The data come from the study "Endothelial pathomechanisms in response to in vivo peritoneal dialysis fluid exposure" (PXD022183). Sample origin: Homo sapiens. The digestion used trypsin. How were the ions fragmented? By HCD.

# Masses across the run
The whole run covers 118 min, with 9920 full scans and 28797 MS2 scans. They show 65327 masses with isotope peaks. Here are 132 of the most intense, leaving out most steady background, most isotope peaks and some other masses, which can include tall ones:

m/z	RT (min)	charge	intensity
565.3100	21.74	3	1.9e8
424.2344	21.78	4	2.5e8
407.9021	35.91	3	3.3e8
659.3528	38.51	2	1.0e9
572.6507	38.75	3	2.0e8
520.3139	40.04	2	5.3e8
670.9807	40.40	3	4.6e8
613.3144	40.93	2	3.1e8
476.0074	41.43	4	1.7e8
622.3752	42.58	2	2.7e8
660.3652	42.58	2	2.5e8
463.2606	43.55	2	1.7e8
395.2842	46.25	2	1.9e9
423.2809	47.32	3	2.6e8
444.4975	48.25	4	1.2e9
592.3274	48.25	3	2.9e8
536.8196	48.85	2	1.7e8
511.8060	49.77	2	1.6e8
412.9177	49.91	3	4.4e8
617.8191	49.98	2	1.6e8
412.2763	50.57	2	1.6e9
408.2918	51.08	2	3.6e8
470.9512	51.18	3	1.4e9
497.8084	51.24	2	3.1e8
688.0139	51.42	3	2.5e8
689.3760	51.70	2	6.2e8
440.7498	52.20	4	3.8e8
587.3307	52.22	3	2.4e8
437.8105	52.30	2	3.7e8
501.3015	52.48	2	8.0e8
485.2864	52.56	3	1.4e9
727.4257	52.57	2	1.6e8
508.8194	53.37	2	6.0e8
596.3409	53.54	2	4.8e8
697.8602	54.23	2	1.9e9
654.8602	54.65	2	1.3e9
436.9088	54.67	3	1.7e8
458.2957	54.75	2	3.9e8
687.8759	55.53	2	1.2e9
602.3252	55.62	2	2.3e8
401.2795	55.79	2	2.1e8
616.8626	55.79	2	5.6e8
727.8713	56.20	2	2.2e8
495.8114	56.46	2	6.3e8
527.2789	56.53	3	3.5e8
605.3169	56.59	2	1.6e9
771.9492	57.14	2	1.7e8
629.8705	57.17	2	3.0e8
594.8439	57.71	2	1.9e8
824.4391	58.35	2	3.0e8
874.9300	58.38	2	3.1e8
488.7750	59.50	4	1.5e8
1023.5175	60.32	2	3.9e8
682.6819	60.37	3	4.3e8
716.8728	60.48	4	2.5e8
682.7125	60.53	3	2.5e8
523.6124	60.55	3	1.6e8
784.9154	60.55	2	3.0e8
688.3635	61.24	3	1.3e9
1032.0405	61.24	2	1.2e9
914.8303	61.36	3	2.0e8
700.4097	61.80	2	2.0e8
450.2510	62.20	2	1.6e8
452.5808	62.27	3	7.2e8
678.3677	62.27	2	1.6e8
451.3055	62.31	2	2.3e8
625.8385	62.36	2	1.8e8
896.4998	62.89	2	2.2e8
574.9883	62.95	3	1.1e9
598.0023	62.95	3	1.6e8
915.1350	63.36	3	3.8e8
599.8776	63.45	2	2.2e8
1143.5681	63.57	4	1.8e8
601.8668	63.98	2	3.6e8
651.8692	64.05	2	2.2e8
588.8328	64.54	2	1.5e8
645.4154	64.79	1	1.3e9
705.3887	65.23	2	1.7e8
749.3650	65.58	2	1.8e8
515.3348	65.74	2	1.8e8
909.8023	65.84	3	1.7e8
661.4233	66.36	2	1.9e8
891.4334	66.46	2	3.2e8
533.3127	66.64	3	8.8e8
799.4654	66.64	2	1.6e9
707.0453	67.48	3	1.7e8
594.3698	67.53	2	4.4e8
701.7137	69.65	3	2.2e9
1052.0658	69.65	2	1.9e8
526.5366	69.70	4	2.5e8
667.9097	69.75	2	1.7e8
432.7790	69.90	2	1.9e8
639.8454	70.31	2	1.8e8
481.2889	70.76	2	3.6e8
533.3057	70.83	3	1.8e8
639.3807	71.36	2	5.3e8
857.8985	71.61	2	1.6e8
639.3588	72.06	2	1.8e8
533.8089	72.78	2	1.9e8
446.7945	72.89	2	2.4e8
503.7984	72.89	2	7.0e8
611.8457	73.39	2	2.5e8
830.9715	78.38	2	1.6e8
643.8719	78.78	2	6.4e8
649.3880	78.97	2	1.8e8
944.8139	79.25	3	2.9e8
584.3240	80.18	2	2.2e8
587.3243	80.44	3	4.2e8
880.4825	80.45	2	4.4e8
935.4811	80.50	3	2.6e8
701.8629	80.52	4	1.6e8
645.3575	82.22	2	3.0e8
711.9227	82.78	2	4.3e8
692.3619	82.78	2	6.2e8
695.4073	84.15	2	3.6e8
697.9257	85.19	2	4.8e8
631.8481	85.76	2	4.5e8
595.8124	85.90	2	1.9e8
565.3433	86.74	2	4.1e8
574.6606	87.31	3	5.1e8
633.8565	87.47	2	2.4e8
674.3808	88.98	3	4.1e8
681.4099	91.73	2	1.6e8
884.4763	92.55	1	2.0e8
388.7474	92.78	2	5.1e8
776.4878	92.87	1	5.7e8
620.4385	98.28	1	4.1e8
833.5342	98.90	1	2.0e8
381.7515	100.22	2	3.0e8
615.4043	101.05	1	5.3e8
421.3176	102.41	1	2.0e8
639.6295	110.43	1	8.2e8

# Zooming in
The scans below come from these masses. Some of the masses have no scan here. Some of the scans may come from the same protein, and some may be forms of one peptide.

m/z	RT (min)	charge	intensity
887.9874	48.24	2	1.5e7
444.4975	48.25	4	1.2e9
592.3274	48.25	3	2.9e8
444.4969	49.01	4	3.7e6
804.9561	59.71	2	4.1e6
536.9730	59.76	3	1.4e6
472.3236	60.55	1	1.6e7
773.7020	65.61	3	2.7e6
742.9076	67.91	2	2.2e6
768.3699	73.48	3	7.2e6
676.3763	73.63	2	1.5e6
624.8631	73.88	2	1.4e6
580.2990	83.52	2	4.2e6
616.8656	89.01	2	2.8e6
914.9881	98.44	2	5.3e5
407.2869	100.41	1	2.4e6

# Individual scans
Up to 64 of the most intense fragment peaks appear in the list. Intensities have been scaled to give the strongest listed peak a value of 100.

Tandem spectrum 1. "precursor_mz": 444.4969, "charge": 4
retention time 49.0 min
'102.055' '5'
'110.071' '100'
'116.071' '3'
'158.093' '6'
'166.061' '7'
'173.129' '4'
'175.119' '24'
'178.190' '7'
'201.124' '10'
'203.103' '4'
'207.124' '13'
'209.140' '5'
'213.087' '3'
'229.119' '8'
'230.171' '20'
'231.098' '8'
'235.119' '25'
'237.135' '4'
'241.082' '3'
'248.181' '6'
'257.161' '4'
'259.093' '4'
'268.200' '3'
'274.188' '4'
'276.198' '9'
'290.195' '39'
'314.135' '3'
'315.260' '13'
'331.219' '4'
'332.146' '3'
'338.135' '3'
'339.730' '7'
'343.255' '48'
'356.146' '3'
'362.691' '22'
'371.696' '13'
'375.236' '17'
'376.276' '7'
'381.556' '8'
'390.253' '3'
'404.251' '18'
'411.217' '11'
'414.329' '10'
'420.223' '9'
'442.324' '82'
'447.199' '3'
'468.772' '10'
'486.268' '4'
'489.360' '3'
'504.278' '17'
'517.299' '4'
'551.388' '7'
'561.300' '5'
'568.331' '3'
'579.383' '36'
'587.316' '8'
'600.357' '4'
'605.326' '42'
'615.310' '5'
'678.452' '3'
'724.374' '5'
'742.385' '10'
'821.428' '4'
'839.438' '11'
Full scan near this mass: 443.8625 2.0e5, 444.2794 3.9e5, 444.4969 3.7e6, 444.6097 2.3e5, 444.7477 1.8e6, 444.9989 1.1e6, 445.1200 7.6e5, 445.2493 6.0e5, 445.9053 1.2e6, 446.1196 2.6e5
Fragment annotation: 110.071 (Imm-H), 442.324 (b(2)), 343.255 (b(1)), 605.326 (y(5)), 290.195 (b(3)²⁺), 579.383 (b(3)), 235.119 (internal PH), 175.119 (y(1)), 362.691 (y(6)-H2O²⁺), 230.171 (tag ion), 404.251 (b(5)²⁺), 504.278 (y(4)), 375.236 (y(3)), 207.124 (internal PH-CO), 315.260 (a(1)), 371.696 (y(6)²⁺), 839.438 (y(7)), 411.217 (y(7)-H2O²⁺), 201.124 (internal TV), 414.329 (a(2)), 742.385 (y(6)), 468.772 (b(6)²⁺), 420.223 (y(7)²⁺), 231.098 (internal TE), 587.316 (y(5)-H2O), 229.119 (internal VE), 551.388 (a(3)), 339.730 (b(4)²⁺), 158.093 (y(1)-NH3), 724.374 (y(6)-H2O), 209.140 (internal VH-CO), 102.055 (Imm-E), 486.268 (y(4)-H2O), 257.161 (y(2)-NH3), 259.093 (internal EE), 237.135 (internal VH), 173.129 (internal TV-CO), 517.299 (b(7)²⁺), 821.428 (y(7)-H2O), 274.188 (y(2)), 203.103 (internal TE-CO), 314.135 (internal TET-H2O), 356.146 (internal EEP), 678.452 (b(4)), 213.087 (internal TE-H2O), 332.146 (internal TET), 241.082 (internal EE-H2O), 338.135 (internal EEP-H2O)
Sequences that fit:
1. [+229.1629]-LVHVEEPHTETVR (99%)
Protein: Alpha-2-macroglobulin (A2M, P01023)

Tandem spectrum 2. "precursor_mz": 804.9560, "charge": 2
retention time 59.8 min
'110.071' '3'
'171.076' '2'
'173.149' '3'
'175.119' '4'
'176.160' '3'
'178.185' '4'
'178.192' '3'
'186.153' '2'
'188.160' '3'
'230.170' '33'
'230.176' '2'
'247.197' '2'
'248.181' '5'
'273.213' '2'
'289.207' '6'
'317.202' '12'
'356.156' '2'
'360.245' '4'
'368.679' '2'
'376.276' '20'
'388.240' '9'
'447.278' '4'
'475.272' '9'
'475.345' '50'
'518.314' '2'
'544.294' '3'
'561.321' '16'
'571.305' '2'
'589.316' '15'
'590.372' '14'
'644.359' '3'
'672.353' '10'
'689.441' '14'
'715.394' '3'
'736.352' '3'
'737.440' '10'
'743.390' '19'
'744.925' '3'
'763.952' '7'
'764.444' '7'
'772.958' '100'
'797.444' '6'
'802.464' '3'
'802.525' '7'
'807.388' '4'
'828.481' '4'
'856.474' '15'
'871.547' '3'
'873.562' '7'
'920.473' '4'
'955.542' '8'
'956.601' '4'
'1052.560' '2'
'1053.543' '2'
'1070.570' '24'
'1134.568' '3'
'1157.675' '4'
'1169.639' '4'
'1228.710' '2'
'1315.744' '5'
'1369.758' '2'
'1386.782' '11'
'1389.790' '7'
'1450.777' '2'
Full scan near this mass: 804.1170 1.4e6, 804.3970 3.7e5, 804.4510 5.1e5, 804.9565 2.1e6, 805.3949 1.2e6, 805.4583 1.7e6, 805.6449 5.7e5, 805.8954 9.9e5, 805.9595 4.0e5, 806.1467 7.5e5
Fragment annotation: 772.958 (parent-CH4SO²⁺), 475.345 (y(2)), 230.170 (tag ion), 1070.570 (b(9)-CH4SO), 376.276 (y(1)), 743.390 (b(6)-CH4SO), 561.321 (a(4)), 856.474 (b(7)-CH4SO), 589.316 (b(4)), 590.372 (y(3)), 689.441 (y(4)), 317.202 (b(1)), 672.353 (b(5)-CH4SO), 388.240 (b(2)), 475.272 (b(3)), 955.542 (b(8)-CH4SO), 873.562 (y(6)), 802.525 (y(5)), 289.207 (a(1)), 1157.675 (y(9)-CH4SO), 807.388 (b(6)), 1169.639 (b(10)-CH4SO), 360.245 (a(2)), 956.601 (y(7)-CH4SO), 920.473 (b(7)), 447.278 (a(3)), 1134.568 (b(9)), 736.352 (b(5)), 1228.710 (y(10)-CH4SO), 571.305 (b(4)-H2O)
Sequences that fit:
1. [+229.1629]-SASNM[+15.9949]AIVDVK[+229.1629] (99%)
Protein: Alpha-2-macroglobulin (A2M, P01023)

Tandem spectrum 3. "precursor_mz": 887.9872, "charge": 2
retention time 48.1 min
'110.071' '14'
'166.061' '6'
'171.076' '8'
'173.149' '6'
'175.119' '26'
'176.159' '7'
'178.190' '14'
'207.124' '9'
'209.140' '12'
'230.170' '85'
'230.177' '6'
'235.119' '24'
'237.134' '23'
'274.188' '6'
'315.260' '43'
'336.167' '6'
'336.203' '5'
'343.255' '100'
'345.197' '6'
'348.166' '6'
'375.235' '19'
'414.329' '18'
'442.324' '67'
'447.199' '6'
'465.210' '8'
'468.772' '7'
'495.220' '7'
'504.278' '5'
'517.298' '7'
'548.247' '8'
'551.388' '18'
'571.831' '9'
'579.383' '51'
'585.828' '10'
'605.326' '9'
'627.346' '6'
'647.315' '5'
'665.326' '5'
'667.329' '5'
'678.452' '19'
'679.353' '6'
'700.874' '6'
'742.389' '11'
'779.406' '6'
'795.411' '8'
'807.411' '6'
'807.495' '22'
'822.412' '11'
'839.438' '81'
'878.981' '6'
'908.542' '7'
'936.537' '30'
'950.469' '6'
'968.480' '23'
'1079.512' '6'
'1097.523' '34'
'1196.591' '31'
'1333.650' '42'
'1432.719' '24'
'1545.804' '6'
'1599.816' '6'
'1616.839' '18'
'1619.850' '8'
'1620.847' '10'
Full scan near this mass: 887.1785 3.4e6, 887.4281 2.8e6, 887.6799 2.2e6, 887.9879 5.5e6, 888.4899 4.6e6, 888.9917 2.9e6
Same neutral mass as scan 1, in a different charge state. The peaks in common include that scan's b(7)²⁺, y(1), y(2), y(3), y(4), y(5), y(6) and y(7).
Fragment annotation: 343.255 (b(1)), 230.170 (tag ion), 839.438 (y(7)), 442.324 (b(2)), 579.383 (b(3)), 315.260 (a(1)), 1333.650 (y(11)), 1097.523 (y(9)), 1196.591 (y(10)), 936.537 (b(6)), 175.119 (y(1)), 235.119 (internal PH), 1432.719 (y(12)), 968.480 (y(8)), 237.134 (internal VH), 807.495 (b(5)), 375.235 (y(3)), 678.452 (b(4)), 414.329 (a(2)), 551.388 (a(3)), 110.071 (Imm-H), 209.140 (internal VH-CO), 822.412 (y(7)-NH3), 742.389 (y(6)), 585.828 (b(8)²⁺), 605.326 (y(5)), 207.124 (internal PH-CO), 465.210 (internal EPHT), 517.298 (b(7)²⁺), 908.542 (a(6)), 468.772 (b(6)²⁺), 495.220 (internal HVEE), 700.874 (b(10)²⁺), 336.167 (internal PHT), 274.188 (y(2)), 627.346 (b(9)-H2O²⁺), 1079.512 (y(9)-H2O), 878.981 (parent-H2O²⁺), 950.469 (y(8)-H2O), 667.329 (y(11)²⁺), 665.326 (internal PHTETV), 336.203 (internal VHV), 504.278 (y(4))
Sequences that fit:
1. [+229.1629]-LVHVEEPHTETVR (99%)
Protein: Alpha-2-macroglobulin (A2M, P01023)

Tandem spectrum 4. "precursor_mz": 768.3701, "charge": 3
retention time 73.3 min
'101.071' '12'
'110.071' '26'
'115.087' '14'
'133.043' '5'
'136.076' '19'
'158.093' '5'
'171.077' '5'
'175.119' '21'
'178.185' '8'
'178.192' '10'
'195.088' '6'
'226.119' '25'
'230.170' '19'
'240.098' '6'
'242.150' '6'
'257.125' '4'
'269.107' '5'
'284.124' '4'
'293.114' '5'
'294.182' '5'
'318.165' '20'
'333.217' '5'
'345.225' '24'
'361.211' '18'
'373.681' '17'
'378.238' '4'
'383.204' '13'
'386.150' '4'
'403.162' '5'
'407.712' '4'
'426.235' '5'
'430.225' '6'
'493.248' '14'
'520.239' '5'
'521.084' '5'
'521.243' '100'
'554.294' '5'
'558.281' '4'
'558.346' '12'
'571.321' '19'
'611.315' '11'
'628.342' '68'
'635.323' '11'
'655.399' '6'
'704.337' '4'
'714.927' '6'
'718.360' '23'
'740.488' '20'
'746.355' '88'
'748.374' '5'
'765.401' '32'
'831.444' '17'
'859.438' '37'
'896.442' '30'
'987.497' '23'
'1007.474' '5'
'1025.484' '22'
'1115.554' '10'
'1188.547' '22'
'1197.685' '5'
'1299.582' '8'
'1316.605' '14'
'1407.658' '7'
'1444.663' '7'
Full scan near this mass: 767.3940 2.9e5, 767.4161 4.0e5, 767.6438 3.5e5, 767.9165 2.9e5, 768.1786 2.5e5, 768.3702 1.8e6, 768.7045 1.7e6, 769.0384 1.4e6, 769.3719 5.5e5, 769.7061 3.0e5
Fragment annotation: 521.243 (b(2)), 746.355 (b(4)), 628.342 (y(6)), 859.438 (b(5)), 765.401 (y(7)), 896.442 (y(8)), 110.071 (Imm-H), 226.119 (internal PQ), 345.225 (y(3)), 987.497 (b(6)), 718.360 (a(4)), 1025.484 (y(9)), 1188.547 (y(10)), 175.119 (y(1)), 571.321 (y(5)), 230.170 (tag ion), 136.076 (Imm-Y), 361.211 (b(1)), 831.444 (a(5)), 1316.605 (y(11)), 493.248 (a(2)), 383.204 (y(7)²⁺), 101.071 (Imm-Q), 611.315 (y(6)-NH3), 1115.554 (b(7)), 1299.582 (y(11)-NH3), 1444.663 (y(12)), 1407.658 (b(9)), 242.150 (internal QL), 195.088 (internal HG), 1007.474 (y(9)-H2O), 269.107 (internal MH), 748.374 (y(7)-NH3), 333.217 (a(1)), 554.294 (y(5)-NH3), 293.114 (internal YE), 133.043 (Imm-C(cam)), 158.093 (y(1)-NH3), 257.125 (internal QQ), 284.124 (internal GPE), 386.150 (internal C[+57.0215]PQ)
Sequences that fit:
1. [+229.1629]-MC[+57.0215]PQLQQYEMHGPEGLR (99%)
Protein: Alpha-2-macroglobulin (A2M, P01023)

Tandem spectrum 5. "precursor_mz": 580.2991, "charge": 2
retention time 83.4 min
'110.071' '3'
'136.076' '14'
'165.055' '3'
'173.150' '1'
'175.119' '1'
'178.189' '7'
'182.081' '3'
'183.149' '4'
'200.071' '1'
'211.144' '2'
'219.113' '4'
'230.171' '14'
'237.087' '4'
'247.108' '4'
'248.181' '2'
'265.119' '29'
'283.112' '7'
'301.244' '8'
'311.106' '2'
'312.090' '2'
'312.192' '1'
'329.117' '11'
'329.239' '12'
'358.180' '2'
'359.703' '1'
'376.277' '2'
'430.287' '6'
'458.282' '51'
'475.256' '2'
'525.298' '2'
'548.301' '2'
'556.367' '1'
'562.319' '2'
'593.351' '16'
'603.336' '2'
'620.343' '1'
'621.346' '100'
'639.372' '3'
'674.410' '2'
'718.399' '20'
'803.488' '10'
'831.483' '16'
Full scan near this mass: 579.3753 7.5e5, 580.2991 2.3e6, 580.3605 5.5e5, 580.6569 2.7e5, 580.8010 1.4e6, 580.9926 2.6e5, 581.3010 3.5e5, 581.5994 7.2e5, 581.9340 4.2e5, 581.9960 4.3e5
Fragment annotation: 621.346 (b(3)), 458.282 (b(2)), 265.119 (y(2)-CH4SO), 718.399 (b(4)), 831.483 (b(5)), 593.351 (a(3)), 136.076 (Imm-Y), 230.171 (tag ion), 329.239 (b(1)), 329.117 (y(2)), 803.488 (a(5)), 301.244 (a(1)), 430.287 (a(2)), 183.149 (internal PI-CO), 182.081 (y(1)), 548.301 (parent-CH4SO²⁺), 211.144 (internal PI), 358.180 (internal PIM[+15.9949]), 311.106 (y(2)-H2O), 475.256 (y(4)-CH4SO), 603.336 (b(3)-H2O)
Sequences that fit:
1. [+229.1629]-VEYPIM[+15.9949]Y (99%)
Protein: Glutathione S-transferase 3, mitochondrial (MGST3, O14880)

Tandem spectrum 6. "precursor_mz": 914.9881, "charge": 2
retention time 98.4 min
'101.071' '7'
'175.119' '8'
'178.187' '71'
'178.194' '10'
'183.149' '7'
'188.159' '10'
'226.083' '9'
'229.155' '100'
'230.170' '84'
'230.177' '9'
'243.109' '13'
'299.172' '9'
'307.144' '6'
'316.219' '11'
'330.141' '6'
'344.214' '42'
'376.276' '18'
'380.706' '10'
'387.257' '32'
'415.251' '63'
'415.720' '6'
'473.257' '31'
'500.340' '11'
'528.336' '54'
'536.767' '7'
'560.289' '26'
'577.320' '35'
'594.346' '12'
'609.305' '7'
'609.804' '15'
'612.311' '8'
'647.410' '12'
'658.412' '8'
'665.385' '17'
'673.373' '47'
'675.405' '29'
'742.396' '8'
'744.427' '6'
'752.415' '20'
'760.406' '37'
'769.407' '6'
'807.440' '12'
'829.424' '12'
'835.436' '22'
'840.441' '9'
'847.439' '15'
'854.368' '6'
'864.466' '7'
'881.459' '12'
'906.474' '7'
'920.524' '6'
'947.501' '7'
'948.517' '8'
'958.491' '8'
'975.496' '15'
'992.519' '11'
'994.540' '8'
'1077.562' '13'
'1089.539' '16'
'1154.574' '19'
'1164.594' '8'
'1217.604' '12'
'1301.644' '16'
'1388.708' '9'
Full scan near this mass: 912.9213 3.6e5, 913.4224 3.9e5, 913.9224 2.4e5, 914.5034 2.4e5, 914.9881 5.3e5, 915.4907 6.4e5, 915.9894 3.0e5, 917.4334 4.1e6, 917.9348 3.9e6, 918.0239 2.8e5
Fragment annotation: 230.170 (tag ion), 415.251 (b(2)), 528.336 (b(3)), 344.214 (b(1)), 577.320 (y(2)-NH3), 387.257 (a(2)), 675.405 (b(4)), 835.436 (b(5)), 752.415 (y(4)), 1154.574 (y(7)), 376.276 (y(1)), 665.385 (y(3)), 1301.644 (y(8)), 1077.562 (b(7)), 647.410 (a(4)), 594.346 (y(2)), 807.440 (a(5)), 881.459 (y(5)), 500.340 (a(3)), 316.219 (a(1)), 994.540 (y(6)), 948.517 (b(6)), 1164.594 (b(8)), 906.474 (parent-NH3²⁺), 920.524 (a(6))
Sequences that fit:
1. [+229.1629]-NALFC[+57.0215]LESAW[+31.9898]K[+229.1629] (90%)
Protein: Alpha-2-macroglobulin (A2M, P01023)

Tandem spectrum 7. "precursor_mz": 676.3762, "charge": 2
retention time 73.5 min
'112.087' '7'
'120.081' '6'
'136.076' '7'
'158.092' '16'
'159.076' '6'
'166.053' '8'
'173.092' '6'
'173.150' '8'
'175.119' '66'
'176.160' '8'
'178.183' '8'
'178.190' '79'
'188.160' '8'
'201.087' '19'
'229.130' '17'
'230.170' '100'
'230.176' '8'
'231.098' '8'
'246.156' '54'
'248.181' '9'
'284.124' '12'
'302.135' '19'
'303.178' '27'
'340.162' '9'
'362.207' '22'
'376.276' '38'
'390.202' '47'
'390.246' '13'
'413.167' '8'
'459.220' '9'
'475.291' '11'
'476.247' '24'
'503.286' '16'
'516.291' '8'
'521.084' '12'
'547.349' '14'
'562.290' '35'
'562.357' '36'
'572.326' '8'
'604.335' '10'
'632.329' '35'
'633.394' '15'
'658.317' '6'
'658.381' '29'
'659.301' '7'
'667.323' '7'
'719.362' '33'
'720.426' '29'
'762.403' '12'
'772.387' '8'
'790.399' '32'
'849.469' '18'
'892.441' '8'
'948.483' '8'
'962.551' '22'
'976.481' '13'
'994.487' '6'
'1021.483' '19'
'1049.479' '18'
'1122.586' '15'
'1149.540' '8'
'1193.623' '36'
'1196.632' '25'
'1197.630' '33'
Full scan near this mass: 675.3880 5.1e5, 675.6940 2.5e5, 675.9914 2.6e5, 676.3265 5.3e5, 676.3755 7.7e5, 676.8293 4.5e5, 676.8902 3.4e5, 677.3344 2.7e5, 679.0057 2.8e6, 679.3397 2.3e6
Fragment annotation: 230.170 (tag ion), 390.202 (b(1)), 376.276 (y(1)), 562.357 (y(2)), 632.329 (b(3)), 719.362 (b(4)), 790.399 (b(5)), 720.426 (y(4)), 962.551 (y(6)), 362.207 (a(1)), 849.469 (y(5)), 503.286 (b(2)), 633.394 (y(3)), 976.481 (b(6)), 762.403 (a(5)), 475.291 (a(2)), 604.335 (a(3)), 948.483 (a(6)), 772.387 (b(5)-H2O)
Sequences that fit:
1. [+229.1629]-C[+57.0215]LESAWK[+229.1629] (99%)
Protein: Alpha-2-macroglobulin (A2M, P01023)

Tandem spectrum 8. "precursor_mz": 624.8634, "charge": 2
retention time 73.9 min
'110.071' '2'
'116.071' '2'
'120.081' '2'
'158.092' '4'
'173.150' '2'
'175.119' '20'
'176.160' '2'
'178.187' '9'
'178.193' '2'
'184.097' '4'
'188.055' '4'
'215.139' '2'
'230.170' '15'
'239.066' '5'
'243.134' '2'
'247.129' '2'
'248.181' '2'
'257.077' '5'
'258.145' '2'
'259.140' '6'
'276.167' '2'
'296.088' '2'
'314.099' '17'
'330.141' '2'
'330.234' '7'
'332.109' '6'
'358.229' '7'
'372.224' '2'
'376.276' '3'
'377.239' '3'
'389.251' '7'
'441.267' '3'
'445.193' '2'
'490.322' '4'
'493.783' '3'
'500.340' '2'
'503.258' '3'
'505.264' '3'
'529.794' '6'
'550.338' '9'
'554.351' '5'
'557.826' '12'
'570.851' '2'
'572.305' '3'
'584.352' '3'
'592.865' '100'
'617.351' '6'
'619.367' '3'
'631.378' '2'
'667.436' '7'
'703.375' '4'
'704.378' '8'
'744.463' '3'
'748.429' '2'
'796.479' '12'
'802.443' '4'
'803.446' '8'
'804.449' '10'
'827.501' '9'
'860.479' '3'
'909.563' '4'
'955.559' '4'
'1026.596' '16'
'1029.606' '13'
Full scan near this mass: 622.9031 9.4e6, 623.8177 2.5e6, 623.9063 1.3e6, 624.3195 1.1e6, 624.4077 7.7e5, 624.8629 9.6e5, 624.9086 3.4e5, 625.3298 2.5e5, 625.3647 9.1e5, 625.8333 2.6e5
Fragment annotation: 592.865 (parent-CH4SO²⁺), 175.119 (y(1)), 230.170 (tag ion), 796.479 (b(5)-CH4SO), 827.501 (y(7)-CH4SO), 330.234 (a(1)), 389.251 (y(3)), 667.436 (b(4)-CH4SO), 358.229 (b(1)), 259.140 (y(2)-NH3), 554.351 (b(3)-CH4SO), 955.559 (b(6)-H2O), 158.092 (y(1)-NH3), 909.563 (b(6)-CH4SO), 441.267 (b(2)-CH4SO), 505.264 (b(2)), 744.463 (y(6)), 860.479 (b(5)), 372.224 (y(3)-NH3), 631.378 (y(5)), 276.167 (y(2))
Sequences that fit:
1. [+229.1629]-QM[+15.9949]LLELTR (99%)
Protein: Bcl-2-like protein 13 (BCL2L13, Q9BXK5)

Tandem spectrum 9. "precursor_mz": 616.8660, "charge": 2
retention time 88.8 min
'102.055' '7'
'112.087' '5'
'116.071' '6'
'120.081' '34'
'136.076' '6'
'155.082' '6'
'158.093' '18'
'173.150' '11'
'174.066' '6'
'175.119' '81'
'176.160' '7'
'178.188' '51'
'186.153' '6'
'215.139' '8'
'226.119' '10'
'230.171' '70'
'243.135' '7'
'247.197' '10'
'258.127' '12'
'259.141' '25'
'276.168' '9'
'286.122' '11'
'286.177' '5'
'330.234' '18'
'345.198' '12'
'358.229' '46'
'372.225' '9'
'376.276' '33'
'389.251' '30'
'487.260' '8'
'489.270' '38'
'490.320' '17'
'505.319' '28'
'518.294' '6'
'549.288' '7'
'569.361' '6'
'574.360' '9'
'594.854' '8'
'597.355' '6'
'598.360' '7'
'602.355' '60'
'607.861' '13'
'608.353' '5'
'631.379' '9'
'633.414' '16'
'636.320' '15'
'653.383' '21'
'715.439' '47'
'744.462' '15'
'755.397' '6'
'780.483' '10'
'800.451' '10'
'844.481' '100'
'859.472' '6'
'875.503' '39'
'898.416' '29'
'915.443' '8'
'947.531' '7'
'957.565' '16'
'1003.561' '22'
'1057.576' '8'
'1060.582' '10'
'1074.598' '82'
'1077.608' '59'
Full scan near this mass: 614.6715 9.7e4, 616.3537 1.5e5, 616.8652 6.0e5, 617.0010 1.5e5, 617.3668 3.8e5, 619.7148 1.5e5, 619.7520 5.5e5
Against scan 8, the neutral mass is about 15.99 Da lighter. Recurring here: scan 8's b(1), y(1), y(2), y(3), y(5) and y(6). Moved by the same mass: scan 8's b(2) to 489.270, b(5) to 844.481.
Fragment annotation: 844.481 (b(5)), 175.119 (y(1)), 230.171 (tag ion), 602.355 (b(3)), 715.439 (b(4)), 358.229 (b(1)), 875.503 (y(7)), 489.270 (b(2)), 389.251 (y(3)), 259.141 (y(2)-NH3), 158.093 (y(1)-NH3), 330.234 (a(1)), 957.565 (b(6)), 744.462 (y(6)), 607.861 (parent-H2O²⁺), 574.360 (a(3)), 631.379 (y(5)), 276.168 (y(2)), 372.225 (y(3)-NH3), 215.139 (internal LT), 487.260 (internal MLLE), 102.055 (Imm-E), 243.135 (internal LE), 518.294 (y(4)), 608.353 (parent-NH3²⁺), 112.087 (Imm-R-NH3)
Sequences that fit:
1. [+229.1629]-QMLLELTR (99%)
Protein: Bcl-2-like protein 13 (BCL2L13, Q9BXK5)

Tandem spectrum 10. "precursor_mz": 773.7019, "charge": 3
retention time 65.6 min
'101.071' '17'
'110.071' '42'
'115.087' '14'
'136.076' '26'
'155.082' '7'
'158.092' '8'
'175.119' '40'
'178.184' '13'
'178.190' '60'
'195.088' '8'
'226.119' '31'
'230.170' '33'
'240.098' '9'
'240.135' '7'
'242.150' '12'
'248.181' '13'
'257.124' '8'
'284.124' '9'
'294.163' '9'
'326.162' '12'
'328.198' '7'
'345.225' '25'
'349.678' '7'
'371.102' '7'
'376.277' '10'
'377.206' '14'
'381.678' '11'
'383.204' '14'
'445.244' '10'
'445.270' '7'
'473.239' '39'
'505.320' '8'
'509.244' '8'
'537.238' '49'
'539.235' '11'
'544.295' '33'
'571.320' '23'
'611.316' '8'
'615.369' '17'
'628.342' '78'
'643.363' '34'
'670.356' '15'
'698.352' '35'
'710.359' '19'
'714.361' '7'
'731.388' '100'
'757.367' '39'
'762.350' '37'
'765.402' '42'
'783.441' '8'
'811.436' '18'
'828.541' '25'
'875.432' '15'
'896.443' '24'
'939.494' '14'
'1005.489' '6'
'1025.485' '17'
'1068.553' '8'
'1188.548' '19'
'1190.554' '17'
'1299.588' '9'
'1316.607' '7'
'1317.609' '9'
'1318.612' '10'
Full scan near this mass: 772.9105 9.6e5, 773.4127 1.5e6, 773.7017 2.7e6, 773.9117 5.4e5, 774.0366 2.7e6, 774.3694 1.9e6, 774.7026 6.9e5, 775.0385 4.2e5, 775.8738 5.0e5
Against scan 4, the neutral mass is about 16.00 Da heavier. Recurring here: scan 4's y(5), y(6), y(7), y(7)²⁺, y(8), y(9), y(10) and y(11). Shifted by that mass: scan 4's b(1) to 377.206, b(2) to 537.238, b(4) to 762.350, b(5) to 875.432.
Fragment annotation: 628.342 (y(6)), 537.238 (b(2)), 110.071 (Imm-H), 765.402 (y(7)), 175.119 (y(1)), 473.239 (b(2)-CH4SO), 762.350 (b(4)), 698.352 (b(4)-CH4SO), 230.170 (tag ion), 136.076 (Imm-Y), 345.225 (y(3)), 896.443 (y(8)), 571.320 (y(5)), 1188.548 (y(10)), 811.436 (b(5)-CH4SO), 101.071 (Imm-Q), 1025.485 (y(9)), 875.432 (b(5)), 377.206 (b(1)), 939.494 (b(6)-CH4SO), 383.204 (y(7)²⁺), 1318.612 (y(11) iso2), 1317.609 (y(11) iso1), 1299.588 (y(11)-NH3), 284.124 (internal GPE), 158.092 (y(1)-NH3), 509.244 (a(2)), 611.316 (y(6)-NH3), 1316.607 (y(11)), 328.198 (y(3)-NH3)
Sequences that fit:
1. [+229.1629]-M[+15.9949]C[+57.0215]PQLQQYEMHGPEGLR (99%)
Protein: Alpha-2-macroglobulin (A2M, P01023)

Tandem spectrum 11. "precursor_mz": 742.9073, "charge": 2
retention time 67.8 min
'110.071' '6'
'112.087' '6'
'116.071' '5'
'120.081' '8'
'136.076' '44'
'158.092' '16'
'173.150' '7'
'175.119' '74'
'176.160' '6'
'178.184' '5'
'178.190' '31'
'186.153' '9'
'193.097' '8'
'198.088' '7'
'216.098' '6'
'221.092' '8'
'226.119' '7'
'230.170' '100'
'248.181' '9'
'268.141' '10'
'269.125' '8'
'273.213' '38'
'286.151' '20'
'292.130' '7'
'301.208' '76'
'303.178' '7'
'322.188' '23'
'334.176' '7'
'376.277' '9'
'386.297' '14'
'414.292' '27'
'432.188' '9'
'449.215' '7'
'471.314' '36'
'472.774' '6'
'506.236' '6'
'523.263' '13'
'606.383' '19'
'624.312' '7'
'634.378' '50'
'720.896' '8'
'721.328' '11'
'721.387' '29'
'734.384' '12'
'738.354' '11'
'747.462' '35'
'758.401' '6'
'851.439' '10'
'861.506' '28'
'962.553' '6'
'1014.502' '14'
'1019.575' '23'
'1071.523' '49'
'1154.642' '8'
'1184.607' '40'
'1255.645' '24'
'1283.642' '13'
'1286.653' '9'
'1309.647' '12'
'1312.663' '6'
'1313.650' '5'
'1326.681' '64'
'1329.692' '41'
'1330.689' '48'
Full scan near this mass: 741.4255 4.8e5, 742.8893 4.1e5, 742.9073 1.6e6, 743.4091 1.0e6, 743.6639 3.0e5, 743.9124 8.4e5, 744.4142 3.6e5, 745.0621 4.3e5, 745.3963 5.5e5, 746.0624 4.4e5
Fragment annotation: 230.170 (tag ion), 301.208 (b(1)), 175.119 (y(1)), 634.378 (b(4)), 1071.523 (y(9)), 136.076 (Imm-Y), 1184.607 (y(10)), 273.213 (a(1)), 471.314 (b(3)), 747.462 (b(5)), 861.506 (b(6)), 414.292 (b(2)), 1019.575 (b(8)), 286.151 (y(2)-NH3), 606.383 (a(4)), 158.092 (y(1)-NH3), 386.297 (a(2)), 1014.502 (y(8)), 523.263 (y(4)), 738.354 (y(6)), 721.328 (y(6)-NH3), 851.439 (y(7)), 221.092 (internal GY), 193.097 (internal GY-CO), 292.130 (internal YQ), 624.312 (y(5)), 334.176 (internal IGY), 198.088 (internal NT-H2O), 303.178 (y(2)), 449.215 (y(3)-NH3), 216.098 (internal NT), 112.087 (Imm-R-NH3), 962.553 (b(7)), 506.236 (y(4)-NH3)
Sequences that fit:
1. [+229.1629]-AIGYLNTGYQR (99%)
Protein: Alpha-2-macroglobulin (A2M, P01023)

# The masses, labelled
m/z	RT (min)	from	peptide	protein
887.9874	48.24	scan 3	[+229.1629]-LVHVEEPHTETVR	A2M
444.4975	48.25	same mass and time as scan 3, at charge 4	[+229.1629]-LVHVEEPHTETVR	A2M
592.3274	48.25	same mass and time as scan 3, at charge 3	[+229.1629]-LVHVEEPHTETVR	A2M
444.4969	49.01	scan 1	[+229.1629]-LVHVEEPHTETVR	A2M
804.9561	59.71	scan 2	[+229.1629]-SASNM[+15.9949]AIVDVK[+229.1629]	A2M
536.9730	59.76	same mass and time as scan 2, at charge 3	[+229.1629]-SASNM[+15.9949]AIVDVK[+229.1629]	A2M
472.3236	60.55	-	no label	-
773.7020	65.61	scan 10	[+229.1629]-M[+15.9949]C[+57.0215]PQLQQYEMHGPEGLR	A2M
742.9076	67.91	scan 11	[+229.1629]-AIGYLNTGYQR	A2M
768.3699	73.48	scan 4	[+229.1629]-MC[+57.0215]PQLQQYEMHGPEGLR	A2M
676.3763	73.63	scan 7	[+229.1629]-C[+57.0215]LESAWK[+229.1629]	A2M
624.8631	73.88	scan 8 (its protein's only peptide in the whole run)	[+229.1629]-QM[+15.9949]LLELTR	BCL2L13 (rests on one peptide)
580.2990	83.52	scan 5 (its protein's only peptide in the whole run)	[+229.1629]-VEYPIM[+15.9949]Y	MGST3 (rests on one peptide)
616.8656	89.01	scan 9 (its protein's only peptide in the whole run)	[+229.1629]-QMLLELTR	BCL2L13 (rests on one peptide)
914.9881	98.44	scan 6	[+229.1629]-NALFC[+57.0215]LESAW[+31.9898]K[+229.1629]	A2M
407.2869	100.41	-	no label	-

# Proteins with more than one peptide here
- Scans 1, 2, 3, 4, 6, 7, 10 and 11: 6 peptides of Alpha-2-macroglobulin (A2M, P01023). These scans cover residues 688-704, 720-732, 1004-1014, 1123-1133 and 1374-1384 of its 1474 residues.